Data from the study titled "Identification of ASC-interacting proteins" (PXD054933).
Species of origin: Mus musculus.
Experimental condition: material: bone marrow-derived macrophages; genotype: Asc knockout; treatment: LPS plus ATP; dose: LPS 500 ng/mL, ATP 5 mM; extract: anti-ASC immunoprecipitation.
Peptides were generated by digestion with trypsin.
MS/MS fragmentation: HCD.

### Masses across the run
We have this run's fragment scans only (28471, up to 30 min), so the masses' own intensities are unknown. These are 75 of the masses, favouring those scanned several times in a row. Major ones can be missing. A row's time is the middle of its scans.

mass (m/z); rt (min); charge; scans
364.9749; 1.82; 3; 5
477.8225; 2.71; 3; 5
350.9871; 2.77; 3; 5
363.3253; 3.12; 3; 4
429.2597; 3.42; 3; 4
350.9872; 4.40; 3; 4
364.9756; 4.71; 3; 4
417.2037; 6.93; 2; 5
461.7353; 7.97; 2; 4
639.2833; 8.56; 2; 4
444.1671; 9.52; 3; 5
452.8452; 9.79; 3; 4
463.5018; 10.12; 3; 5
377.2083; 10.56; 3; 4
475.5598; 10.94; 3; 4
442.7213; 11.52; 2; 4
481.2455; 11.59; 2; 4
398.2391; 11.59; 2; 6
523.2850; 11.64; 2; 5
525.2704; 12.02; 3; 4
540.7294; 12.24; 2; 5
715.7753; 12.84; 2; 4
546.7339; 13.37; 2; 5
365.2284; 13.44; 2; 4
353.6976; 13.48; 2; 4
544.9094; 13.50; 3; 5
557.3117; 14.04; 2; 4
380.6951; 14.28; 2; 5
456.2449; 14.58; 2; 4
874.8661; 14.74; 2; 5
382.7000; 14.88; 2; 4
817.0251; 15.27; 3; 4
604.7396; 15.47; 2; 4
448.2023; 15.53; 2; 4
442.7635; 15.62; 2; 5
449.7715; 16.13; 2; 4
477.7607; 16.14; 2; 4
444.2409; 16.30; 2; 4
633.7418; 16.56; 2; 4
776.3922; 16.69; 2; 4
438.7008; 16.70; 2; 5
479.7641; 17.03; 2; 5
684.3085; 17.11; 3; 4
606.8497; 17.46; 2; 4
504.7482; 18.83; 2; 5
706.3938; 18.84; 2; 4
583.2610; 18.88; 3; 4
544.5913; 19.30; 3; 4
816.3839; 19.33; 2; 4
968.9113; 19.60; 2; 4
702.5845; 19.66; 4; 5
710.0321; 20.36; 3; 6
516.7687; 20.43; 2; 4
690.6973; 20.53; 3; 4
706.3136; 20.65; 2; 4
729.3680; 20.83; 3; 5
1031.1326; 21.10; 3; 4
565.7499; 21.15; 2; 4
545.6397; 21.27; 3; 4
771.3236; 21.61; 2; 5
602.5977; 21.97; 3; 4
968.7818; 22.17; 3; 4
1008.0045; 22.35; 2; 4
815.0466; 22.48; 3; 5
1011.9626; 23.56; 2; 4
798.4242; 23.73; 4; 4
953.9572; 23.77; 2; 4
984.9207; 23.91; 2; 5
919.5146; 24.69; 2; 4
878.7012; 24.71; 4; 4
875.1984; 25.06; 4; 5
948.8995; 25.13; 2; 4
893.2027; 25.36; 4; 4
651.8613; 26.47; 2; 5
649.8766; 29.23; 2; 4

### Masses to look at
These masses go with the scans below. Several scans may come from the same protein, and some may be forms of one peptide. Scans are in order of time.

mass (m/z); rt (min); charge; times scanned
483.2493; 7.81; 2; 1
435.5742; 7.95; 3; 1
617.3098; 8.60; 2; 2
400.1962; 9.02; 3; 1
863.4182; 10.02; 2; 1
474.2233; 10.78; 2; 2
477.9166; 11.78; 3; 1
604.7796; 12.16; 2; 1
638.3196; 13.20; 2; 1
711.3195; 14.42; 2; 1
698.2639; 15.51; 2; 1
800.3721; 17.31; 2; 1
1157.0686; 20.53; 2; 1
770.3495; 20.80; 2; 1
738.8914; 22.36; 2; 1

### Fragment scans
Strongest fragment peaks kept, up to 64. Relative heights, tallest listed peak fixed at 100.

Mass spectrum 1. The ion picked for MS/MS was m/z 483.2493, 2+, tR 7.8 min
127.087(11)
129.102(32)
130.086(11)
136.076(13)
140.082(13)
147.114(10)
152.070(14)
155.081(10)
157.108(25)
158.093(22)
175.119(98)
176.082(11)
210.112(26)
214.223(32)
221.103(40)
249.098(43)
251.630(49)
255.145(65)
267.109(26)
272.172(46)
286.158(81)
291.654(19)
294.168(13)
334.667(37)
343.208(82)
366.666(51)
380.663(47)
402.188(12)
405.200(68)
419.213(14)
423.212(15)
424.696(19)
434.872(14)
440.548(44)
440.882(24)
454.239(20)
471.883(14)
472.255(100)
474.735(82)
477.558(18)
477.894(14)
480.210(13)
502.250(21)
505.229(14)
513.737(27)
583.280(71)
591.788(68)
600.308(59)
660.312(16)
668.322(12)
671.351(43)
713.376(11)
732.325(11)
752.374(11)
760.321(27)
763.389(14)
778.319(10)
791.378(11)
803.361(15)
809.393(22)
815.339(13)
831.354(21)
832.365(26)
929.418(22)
First choice: RGFSANSAR (prob. 0.45); else another sequence or form (prob. 0.55)
Annotated peaks:
- y_1, 175.119
- precursor-NH3++, 474.735
- y_8++, 405.200
- y_1-H2O, 157.108
- y_1-NH3, 158.093
- y_8, 809.393
- a_8, 763.389
- y_7, 752.374
- b_8, 791.378

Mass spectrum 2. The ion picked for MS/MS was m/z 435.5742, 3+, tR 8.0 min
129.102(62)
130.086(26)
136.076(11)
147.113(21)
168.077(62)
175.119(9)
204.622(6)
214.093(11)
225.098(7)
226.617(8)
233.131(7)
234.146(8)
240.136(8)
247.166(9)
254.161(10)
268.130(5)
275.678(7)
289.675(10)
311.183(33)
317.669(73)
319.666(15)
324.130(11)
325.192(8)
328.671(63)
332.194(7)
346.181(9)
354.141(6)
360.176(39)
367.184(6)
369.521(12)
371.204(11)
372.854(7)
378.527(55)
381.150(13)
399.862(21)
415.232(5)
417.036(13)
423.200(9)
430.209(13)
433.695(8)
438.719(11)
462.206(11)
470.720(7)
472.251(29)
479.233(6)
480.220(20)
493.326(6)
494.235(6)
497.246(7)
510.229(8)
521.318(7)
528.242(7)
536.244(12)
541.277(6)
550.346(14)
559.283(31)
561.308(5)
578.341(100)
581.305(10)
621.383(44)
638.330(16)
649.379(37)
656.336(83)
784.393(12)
First choice: RPGPLGAPSTHSK (prob. 0.99)
Annotated peaks:
- b_6, 578.341
- y_6, 656.336
- y_6++, 328.671
- y_1-H2O, 129.102
- a_7, 621.383
- b_7, 649.379
- b_3, 311.183
- y_5, 559.283
- y_4, 472.251
- y_1-NH3, 130.086
- y_1, 147.113
- y_6-H2O, 638.330
- y_6-H2O++, 319.666
- a_6, 550.346
- y_8, 784.393
- y_3, 371.204
- b_2, 254.161
- b_6++, 289.675
- int PSTH, 423.200
- y_2, 234.146
- b_7++, 325.192
- int PSTHS, 510.229
- int HS, 225.098
- b_5, 521.318
- a_5, 493.326
- y_5-H2O, 541.277
- b_4++, 204.622

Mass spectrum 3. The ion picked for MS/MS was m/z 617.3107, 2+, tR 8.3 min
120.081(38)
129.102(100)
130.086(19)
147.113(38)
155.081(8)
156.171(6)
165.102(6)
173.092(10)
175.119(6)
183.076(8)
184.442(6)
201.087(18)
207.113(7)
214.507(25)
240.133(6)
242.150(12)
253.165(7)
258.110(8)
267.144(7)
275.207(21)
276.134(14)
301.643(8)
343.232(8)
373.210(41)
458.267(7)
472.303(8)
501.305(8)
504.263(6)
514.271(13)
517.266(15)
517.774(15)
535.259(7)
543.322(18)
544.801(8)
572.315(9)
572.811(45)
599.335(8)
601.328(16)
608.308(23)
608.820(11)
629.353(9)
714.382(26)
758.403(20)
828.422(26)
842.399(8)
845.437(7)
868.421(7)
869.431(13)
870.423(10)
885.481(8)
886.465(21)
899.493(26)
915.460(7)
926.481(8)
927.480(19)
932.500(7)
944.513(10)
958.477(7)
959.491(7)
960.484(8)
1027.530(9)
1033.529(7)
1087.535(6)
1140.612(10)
First choice: EAFQEQKPEK (prob. 0.99)
Annotated peaks:
- y_1-H2O, 129.102
- y_3, 373.210
- F immonium, 120.081
- y_1, 147.113
- precursor-H2O++, 608.308
- y_7, 886.465
- y_6, 758.403
- y_1-NH3, 130.086
- b_2, 201.087
- y_8++, 517.266
- y_7-NH3, 869.431
- a_2, 173.092
- y_5, 629.353
- b_2-H2O, 183.076
- y_4, 501.305
- y_8, 1033.529
- b_8, 958.477
- b_9-H2O++, 535.259
- y_9-NH3, 1087.535

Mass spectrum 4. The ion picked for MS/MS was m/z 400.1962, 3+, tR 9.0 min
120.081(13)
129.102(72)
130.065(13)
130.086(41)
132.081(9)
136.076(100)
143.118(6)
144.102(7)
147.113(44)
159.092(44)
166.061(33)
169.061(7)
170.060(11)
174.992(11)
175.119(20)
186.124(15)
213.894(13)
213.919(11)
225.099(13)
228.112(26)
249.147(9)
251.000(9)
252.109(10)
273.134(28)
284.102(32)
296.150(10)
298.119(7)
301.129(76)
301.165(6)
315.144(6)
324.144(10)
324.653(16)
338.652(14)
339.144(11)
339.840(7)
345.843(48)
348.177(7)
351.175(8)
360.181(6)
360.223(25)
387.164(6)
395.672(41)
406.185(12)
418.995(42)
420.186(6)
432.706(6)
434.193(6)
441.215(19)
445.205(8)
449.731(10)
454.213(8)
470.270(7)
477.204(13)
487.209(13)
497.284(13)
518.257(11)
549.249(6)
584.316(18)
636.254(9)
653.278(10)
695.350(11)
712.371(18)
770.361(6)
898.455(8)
First choice: YHWQSHNVK (prob. 0.99)
Annotated peaks:
- Y immonium, 136.076
- b_2, 301.129
- y_1-H2O, 129.102
- y_8+++, 345.843
- y_1, 147.113
- W immonium, 159.092
- y_1-NH3, 130.086
- a_2, 273.134
- y_3, 360.223
- y_7-NH3++, 441.215
- y_6, 712.371
- y_5, 584.316
- b_3, 487.209
- b_7++, 477.204
- y_4, 497.284
- int SH, 225.099
- y_6-NH3, 695.350
- y_8++, 518.257
- int SHN, 339.144
- y_7++, 449.731
- int HW-CO, 296.150
- int HW, 324.144
- int HN, 252.109
- y_4++, 249.147
- y_7, 898.455
- y_6-NH3++, 348.177
- int WQ, 315.144
- b_6++, 420.186

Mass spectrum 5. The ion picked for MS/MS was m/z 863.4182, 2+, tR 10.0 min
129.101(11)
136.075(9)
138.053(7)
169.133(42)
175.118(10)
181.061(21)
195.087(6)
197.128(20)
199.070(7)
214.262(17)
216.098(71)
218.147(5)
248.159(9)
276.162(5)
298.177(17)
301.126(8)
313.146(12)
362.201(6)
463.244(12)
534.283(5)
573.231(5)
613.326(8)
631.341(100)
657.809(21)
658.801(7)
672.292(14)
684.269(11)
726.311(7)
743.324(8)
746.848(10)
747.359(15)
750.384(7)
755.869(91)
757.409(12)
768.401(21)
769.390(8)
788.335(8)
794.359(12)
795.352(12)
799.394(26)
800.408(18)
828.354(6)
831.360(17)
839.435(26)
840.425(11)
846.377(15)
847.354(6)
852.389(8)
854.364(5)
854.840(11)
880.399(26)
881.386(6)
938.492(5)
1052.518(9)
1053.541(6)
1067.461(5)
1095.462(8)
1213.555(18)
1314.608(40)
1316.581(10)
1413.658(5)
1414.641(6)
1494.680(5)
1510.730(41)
First choice: SQPVTC[+58.0055]NVAHPATNTK (prob. 0.90)
Annotated peaks:
- y_6, 631.341
- y_14++, 755.869
- b_2, 216.098
- int PV-CO, 169.133
- y_14, 1510.730
- y_12, 1314.608
- y_8, 839.435
- y_12++, 657.809
- y_7, 768.401
- int PV, 197.128
- y_11, 1213.555
- int PVT, 298.177
- y_14-NH3++, 747.359
- b_3, 313.146
- y_4, 463.244
- y_1-H2O, 129.101
- y_2, 248.159
- b_7, 788.335
- y_6-H2O, 613.326
- y_7-H2O, 750.384
- b_2-NH3, 199.070
- y_3, 362.201
- y_5, 534.283
- int PVTC[+58.0055]N, 573.231
- y_9, 938.492
- y_13, 1413.658

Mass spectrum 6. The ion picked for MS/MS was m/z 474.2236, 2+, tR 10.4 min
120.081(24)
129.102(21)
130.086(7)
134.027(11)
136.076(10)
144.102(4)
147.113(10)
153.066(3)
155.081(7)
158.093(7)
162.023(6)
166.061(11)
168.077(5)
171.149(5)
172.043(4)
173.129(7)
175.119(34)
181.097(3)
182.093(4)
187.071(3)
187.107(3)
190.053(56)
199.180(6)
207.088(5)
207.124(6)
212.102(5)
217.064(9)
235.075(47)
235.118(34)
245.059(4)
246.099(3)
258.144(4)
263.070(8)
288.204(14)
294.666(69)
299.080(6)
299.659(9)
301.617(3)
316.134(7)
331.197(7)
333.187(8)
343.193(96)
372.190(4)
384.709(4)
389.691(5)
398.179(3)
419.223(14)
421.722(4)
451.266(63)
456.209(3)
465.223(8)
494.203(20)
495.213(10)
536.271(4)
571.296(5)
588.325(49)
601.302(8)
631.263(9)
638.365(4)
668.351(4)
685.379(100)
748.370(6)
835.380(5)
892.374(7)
First choice: C[+58.0055]TPHYIR (prob. 0.90)
Annotated peaks:
- y_5, 685.379
- y_5++, 343.193
- y_4++, 294.666
- y_3, 451.266
- y_4, 588.325
- a_2, 235.075
- int PH, 235.118
- y_1, 175.119
- y_2, 288.204
- a_1, 134.027
- Y immonium, 136.076
- b_2, 263.070
- precursor-H2O++, 465.223
- y_1-NH3, 158.093
- int PH-CO, 207.124
- y_4-NH3, 571.296
- b_2-H2O, 245.059
- y_5-NH3, 668.351
- y_6-H2O++, 384.709

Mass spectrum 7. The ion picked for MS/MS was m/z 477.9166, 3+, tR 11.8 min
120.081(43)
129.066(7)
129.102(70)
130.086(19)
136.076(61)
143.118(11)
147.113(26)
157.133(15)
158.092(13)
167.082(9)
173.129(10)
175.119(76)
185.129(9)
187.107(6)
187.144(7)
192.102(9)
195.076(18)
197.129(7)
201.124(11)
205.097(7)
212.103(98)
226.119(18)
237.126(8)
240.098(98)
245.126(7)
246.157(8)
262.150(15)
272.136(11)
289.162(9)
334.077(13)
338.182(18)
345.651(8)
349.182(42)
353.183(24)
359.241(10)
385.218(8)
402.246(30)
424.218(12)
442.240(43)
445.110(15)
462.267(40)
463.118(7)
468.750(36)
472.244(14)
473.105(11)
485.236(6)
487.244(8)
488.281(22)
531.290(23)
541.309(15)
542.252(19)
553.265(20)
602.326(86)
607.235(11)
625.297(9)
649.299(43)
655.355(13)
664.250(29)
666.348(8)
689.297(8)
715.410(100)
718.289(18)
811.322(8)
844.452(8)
First choice: RGLDVNKC[+58.0055]EIAR (prob. 0.90)
Annotated peaks:
- y_1, 175.119
- b_4, 442.240
- y_5, 649.299
- y_4, 488.281
- y_9++, 553.265
- b_5, 541.309
- b_5-H2O++, 262.150
- precursor-NH3+++, 472.244
- y_1-NH3, 158.092
- b_6, 655.355
- y_3, 359.241
- y_2, 246.157
- y_8-NH3++, 487.244

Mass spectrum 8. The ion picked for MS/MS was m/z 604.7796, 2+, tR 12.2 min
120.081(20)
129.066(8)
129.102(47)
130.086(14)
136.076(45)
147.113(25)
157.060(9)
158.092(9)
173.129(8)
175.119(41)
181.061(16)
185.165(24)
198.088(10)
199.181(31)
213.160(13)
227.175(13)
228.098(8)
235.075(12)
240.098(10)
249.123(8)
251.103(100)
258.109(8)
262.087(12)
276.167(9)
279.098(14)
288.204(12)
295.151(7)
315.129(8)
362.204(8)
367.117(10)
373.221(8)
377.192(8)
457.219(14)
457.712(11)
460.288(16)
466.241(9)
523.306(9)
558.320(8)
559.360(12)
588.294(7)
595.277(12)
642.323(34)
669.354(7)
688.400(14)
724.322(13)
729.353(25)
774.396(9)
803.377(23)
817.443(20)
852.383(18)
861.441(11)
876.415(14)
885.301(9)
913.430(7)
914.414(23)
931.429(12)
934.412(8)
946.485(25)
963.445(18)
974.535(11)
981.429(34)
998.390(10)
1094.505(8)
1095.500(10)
First choice: SSASFSPGDTPR (prob. 0.99)
Annotated peaks:
- y_1, 175.119
- y_6, 642.323
- y_7, 729.353
- F immonium, 120.081
- y_9, 963.445
- y_8, 876.415
- b_2-H2O, 157.060
- y_1-NH3, 158.092
- b_3-H2O, 228.098
- b_4-H2O, 315.129
- y_3, 373.221

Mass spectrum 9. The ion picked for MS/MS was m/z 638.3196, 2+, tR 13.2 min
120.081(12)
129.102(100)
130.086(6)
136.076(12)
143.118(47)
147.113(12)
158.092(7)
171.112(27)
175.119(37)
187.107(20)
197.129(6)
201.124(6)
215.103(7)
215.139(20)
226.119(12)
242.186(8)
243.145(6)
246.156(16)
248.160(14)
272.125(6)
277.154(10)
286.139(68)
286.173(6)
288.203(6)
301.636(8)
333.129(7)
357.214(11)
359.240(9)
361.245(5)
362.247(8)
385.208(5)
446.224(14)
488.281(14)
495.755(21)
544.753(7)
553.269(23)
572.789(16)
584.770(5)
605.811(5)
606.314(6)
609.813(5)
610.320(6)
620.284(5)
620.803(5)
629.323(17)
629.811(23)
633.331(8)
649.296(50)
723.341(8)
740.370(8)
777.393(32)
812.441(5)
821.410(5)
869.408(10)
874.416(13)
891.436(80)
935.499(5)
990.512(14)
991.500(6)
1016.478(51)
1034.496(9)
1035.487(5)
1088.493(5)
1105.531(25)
Against scan 7, the neutral mass is about 156.10 Da lighter. Recurring here: scan 7's y_1, y_2, y_3, y_4, y_5 and y_9++. Shifted by that mass: scan 7's b_4 to 286.139 (b_3 here), b_5 to 385.208 (b_4 here).
First choice: GLDVNKC[+58.0055]EIAR (prob. 0.90)
Annotated peaks:
- y_7, 891.436
- b_3, 286.139
- y_5, 649.296
- a_2, 143.118
- y_1, 175.119
- y_6, 777.393
- b_2, 171.112
- y_9, 1105.531
- precursor-NH3++, 629.811
- y_9++, 553.269
- y_8++, 495.755
- int DV-CO, 187.107
- y_2, 246.156
- y_7++, 446.224
- y_8, 990.512
- y_4, 488.281
- y_7-NH3, 874.416
- a_4, 357.214
- y_3, 359.240
- y_9-NH3++, 544.753
- int DV, 215.103
- y_1-NH3, 158.092
- int NK, 243.145
- b_6-NH3, 610.320
- b_4, 385.208
- y_10++, 609.813

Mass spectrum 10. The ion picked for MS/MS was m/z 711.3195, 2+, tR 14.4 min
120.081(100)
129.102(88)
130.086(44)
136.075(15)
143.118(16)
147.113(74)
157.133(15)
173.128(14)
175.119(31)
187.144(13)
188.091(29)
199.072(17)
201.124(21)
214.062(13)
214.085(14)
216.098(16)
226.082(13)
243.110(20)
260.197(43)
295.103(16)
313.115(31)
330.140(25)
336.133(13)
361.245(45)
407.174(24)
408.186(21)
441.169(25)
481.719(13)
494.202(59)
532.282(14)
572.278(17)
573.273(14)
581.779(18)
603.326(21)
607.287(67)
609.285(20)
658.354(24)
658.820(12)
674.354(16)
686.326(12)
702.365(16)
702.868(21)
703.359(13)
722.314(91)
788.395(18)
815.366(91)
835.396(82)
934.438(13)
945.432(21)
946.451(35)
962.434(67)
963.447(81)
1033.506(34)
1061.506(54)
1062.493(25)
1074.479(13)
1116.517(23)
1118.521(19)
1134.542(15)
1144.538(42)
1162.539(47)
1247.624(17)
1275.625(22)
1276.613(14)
First choice: ESNQQLDLSAC[+58.0055]R (prob. 0.90)
Annotated peaks:
- y_6, 722.314
- y_7, 835.396
- y_5, 607.287
- y_4, 494.202
- b_3-H2O, 313.115
- y_1, 175.119
- b_4-H2O, 441.169
- int SNQ, 330.140
- y_3, 407.174
- b_2-H2O, 199.072
- y_2, 336.133
- y_9-NH3, 1074.479

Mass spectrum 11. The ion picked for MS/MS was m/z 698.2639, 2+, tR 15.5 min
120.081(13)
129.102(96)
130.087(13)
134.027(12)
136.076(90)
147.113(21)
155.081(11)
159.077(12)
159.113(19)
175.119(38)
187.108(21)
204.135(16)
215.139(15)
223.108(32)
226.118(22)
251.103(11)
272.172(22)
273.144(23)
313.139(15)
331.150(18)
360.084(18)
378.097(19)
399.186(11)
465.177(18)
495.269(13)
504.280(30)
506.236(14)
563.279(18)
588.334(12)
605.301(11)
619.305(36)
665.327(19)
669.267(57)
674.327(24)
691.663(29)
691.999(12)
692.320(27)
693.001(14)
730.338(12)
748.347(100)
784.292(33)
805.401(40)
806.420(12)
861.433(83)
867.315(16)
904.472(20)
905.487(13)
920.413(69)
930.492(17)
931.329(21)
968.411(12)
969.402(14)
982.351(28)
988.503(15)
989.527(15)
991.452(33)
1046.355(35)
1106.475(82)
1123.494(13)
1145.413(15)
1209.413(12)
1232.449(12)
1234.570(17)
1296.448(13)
First choice: VSYDM[+15.9949]DGFC[+58.0055]ER (prob. 0.90)
Annotated peaks:
- Y immonium, 136.076
- y_5, 669.267
- y_1, 175.119
- y_8, 1046.355
- y_7, 931.329
- b_2, 187.108
- int DM[+15.9949]D, 378.097
- a_2, 159.113
- y_3, 465.177
- F immonium, 120.081
- y_10, 1296.448
- y_10-CH4SO, 1232.449
- y_9, 1209.413
Looks chimeric with: DAYRPTTDADKIEDEVTR/3 at m/z 699.00, with y_4 504.280, b_4 506.236, y_5 619.305, y_6 748.347, y_7 861.433, b_8 920.413, y_8 989.527, b_9 991.452, b_10 1106.475, b_11 1234.570

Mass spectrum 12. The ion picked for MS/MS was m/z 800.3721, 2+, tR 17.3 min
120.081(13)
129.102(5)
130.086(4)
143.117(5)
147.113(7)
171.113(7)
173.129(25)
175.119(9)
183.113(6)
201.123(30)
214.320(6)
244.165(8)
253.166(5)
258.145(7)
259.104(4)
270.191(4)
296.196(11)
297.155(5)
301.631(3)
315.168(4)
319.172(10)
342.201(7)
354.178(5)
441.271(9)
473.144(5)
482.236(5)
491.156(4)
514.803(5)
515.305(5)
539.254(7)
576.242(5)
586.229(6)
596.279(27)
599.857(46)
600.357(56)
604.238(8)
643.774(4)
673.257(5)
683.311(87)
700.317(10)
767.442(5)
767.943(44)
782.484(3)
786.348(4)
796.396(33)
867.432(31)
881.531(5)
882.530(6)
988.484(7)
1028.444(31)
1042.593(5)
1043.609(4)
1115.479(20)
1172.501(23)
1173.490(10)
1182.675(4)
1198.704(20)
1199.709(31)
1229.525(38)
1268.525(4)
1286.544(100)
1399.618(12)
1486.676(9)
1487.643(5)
First choice: ISIGGGSC[+58.0055]AISGGYGSR (prob. 0.90)
Annotated peaks:
- y_14, 1286.544
- y_7, 683.311
- y_13, 1229.525
- y_8, 796.396
- y_9, 867.432
- y_10, 1028.444
- b_2, 201.123
- y_6, 596.279
- a_2, 173.129
- y_12, 1172.501
- y_11, 1115.479
- y_15, 1399.618
- b_3-H2O, 296.196
- y_3, 319.172
- y_15++, 700.317
- y_1, 175.119
- y_5, 539.254
- int IG, 171.113
- int SIG, 258.145
- b_2-H2O, 183.113
- int IG-CO, 143.117
- y_4, 482.236
- int GGGS, 259.104
- y_14++, 643.774
- int SIGG, 315.168
- b_9-H2O, 786.348
- y_14-H2O, 1268.525

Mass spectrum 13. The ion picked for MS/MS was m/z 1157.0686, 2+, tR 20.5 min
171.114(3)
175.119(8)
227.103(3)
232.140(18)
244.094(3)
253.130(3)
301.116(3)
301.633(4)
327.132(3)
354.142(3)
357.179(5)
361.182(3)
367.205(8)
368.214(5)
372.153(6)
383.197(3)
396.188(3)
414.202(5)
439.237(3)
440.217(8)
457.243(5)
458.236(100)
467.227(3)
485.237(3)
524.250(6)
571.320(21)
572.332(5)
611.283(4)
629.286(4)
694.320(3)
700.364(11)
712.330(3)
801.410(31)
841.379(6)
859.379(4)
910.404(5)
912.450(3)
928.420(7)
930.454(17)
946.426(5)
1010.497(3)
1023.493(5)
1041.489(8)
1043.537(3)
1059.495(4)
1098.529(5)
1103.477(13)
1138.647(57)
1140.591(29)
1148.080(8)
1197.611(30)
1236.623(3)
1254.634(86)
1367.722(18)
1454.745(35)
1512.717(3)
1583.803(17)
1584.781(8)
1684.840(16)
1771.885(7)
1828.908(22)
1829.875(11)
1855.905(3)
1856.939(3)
First choice: LGADGAGSTESLGGPLETELPEGR (prob. 0.99)
Annotated peaks:
- y_4, 458.236
- y_12, 1254.634
- y_14, 1454.745
- y_7, 801.410
- y_11, 1197.611
- y_10, 1140.591
- y_18, 1828.908
- y_5, 571.320
- y_13, 1367.722
- y_2, 232.140
- y_8, 930.454
- y_15, 1583.803
- y_16, 1684.840
- y_6, 700.364
- y_1, 175.119
- b_12-H2O, 1041.489
- y_17, 1771.885
- b_7-H2O, 524.250
- b_10-H2O, 841.379
- b_5, 414.202
- b_4, 357.179
- a_6, 457.243
- b_10, 859.379
- b_8-H2O, 611.283
- b_8, 629.286
- b_12, 1059.495
- b_2, 171.114
- b_17, 1512.717
- int GAD, 244.094
- b_6-H2O, 467.227
- b_9-H2O, 712.330
- b_20, 1855.905
- y_8-H2O, 912.450
- y_9, 1043.537
- b_6, 485.237
- int PE, 227.103
- y_3, 361.182
- int GADG, 301.116
- y_12-H2O, 1236.623
- b_5-H2O, 396.188

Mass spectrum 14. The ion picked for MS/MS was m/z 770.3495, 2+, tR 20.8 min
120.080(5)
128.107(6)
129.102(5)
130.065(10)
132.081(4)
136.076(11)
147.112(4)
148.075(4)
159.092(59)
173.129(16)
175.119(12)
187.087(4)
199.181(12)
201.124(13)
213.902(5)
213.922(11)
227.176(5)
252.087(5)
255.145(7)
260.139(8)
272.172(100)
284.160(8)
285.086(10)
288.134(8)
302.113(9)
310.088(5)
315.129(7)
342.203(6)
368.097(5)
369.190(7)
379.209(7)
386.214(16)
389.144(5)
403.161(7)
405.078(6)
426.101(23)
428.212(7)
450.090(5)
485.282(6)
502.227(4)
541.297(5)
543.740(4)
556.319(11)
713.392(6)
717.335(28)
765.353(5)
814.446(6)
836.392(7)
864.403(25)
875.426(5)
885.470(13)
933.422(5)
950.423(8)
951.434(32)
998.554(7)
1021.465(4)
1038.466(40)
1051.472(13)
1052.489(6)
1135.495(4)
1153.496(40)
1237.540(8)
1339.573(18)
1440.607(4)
First choice: VTWDSSFC[+58.0055]AVNPR (prob. 0.90)
Annotated peaks:
- y_2, 272.172
- W immonium, 159.092
- y_9, 1038.466
- y_10, 1153.496
- y_8, 951.434
- y_6, 717.335
- y_7, 864.403
- y_11, 1339.573
- a_2, 173.129
- y_3, 386.214
- b_2, 201.124
- y_1, 175.119
- y_5, 556.319
- int WD, 302.113
- int TW, 288.134
- int TW-CO, 260.139
- y_2-NH3, 255.145
- b_3-H2O, 369.190
- int TWD, 403.161
- y_4, 485.282
- int WDS, 389.144
- F immonium, 120.080
- y_8-H2O, 933.422
- y_12, 1440.607
- b_4, 502.227

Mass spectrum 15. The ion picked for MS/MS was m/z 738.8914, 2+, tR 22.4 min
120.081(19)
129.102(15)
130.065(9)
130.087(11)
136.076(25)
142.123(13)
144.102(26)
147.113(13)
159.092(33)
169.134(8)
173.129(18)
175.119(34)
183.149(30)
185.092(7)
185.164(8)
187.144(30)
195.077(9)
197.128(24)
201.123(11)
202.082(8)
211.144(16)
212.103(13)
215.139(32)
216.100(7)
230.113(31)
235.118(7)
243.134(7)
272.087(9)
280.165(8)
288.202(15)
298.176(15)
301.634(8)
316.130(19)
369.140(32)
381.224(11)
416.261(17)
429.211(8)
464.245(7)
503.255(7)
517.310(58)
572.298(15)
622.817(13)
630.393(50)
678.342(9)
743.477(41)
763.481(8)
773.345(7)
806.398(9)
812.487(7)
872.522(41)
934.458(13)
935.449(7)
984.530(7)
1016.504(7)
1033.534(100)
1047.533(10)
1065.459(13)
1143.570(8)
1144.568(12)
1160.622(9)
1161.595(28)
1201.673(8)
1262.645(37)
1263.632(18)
First choice: LTTQC[+58.0055]ELLTQLR (prob. 0.90)
Annotated peaks:
- y_8, 1033.534
- y_4, 517.310
- y_5, 630.393
- y_7, 872.522
- y_6, 743.477
- y_10, 1262.645
- y_1, 175.119
- b_2, 215.139
- int TQ, 230.113
- a_2, 187.144
- y_9, 1161.595
- b_2-H2O, 197.128
- y_3, 416.261
- b_3-H2O, 298.176
- y_2, 288.202
- y_9-H2O++, 572.298
- int TQ-H2O, 212.103
- y_10-H2O++, 622.817
- y_9-NH3, 1144.568
- int EL, 243.134
- y_8-NH3, 1016.504
Looks chimeric with: WELLQQVDTSTR/2 at m/z 738.38, with b_2 316.130, b_3 429.211, y_4 464.245, y_6 678.342, y_7 806.398, y_8 934.458, y_10 1160.622

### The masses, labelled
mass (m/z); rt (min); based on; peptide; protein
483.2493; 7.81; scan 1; RGFSANSAR (only a guess); KRT6A of Homo sapiens (or a close relative), a contaminant, if the peptide is right
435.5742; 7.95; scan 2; RPGPLGAPSTHSK; Ccdc88b
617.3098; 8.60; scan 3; EAFQEQKPEK; Ccdc88b
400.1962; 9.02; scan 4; YHWQSHNVK; Myo1e
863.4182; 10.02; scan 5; SQPVTC[+58.0055]NVAHPATNTK; -
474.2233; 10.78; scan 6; C[+58.0055]TPHYIR; Myo1e (or a close relative)
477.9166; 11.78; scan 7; RGLDVNKC[+58.0055]EIAR; Coro1c
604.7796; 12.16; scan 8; SSASFSPGDTPR; Ccdc88b
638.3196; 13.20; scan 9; GLDVNKC[+58.0055]EIAR; Coro1c
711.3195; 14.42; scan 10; ESNQQLDLSAC[+58.0055]R; Ccdc88b
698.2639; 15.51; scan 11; VSYDM[+15.9949]DGFC[+58.0055]ER; Myo1e
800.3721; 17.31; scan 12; ISIGGGSC[+58.0055]AISGGYGSR; KRT6A of Homo sapiens (or a close relative), a contaminant
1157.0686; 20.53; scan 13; LGADGAGSTESLGGPLETELPEGR; Ccdc88b
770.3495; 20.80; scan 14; VTWDSSFC[+58.0055]AVNPR; Coro1c
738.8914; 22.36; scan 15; LTTQC[+58.0055]ELLTQLR; Ccdc88b

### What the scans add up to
- Scans 2, 3, 8, 10, 13 and 15: 6 peptides of Coiled-coil domain-containing protein 88B (Ccdc88b, Q4QRL3). These scans cover residues 1217-1240, 1343-1366, 1410-1421, 1428-1440 and 1463-1472 of its 1481 residues.
- Scans 4, 6 and 11: 3 peptides of Unconventional myosin-Ie (Myo1e, E9Q634). These scans cover residues 9-17, 511-521 and 579-585 of its 1107 residues. 1 of the peptides could also come from a close relative.
- Scans 7, 9 and 14: 3 peptides of Coronin-1C (Coro1c, Q9WUM4). These scans cover residues 32-44 and 323-334 of its 474 residues.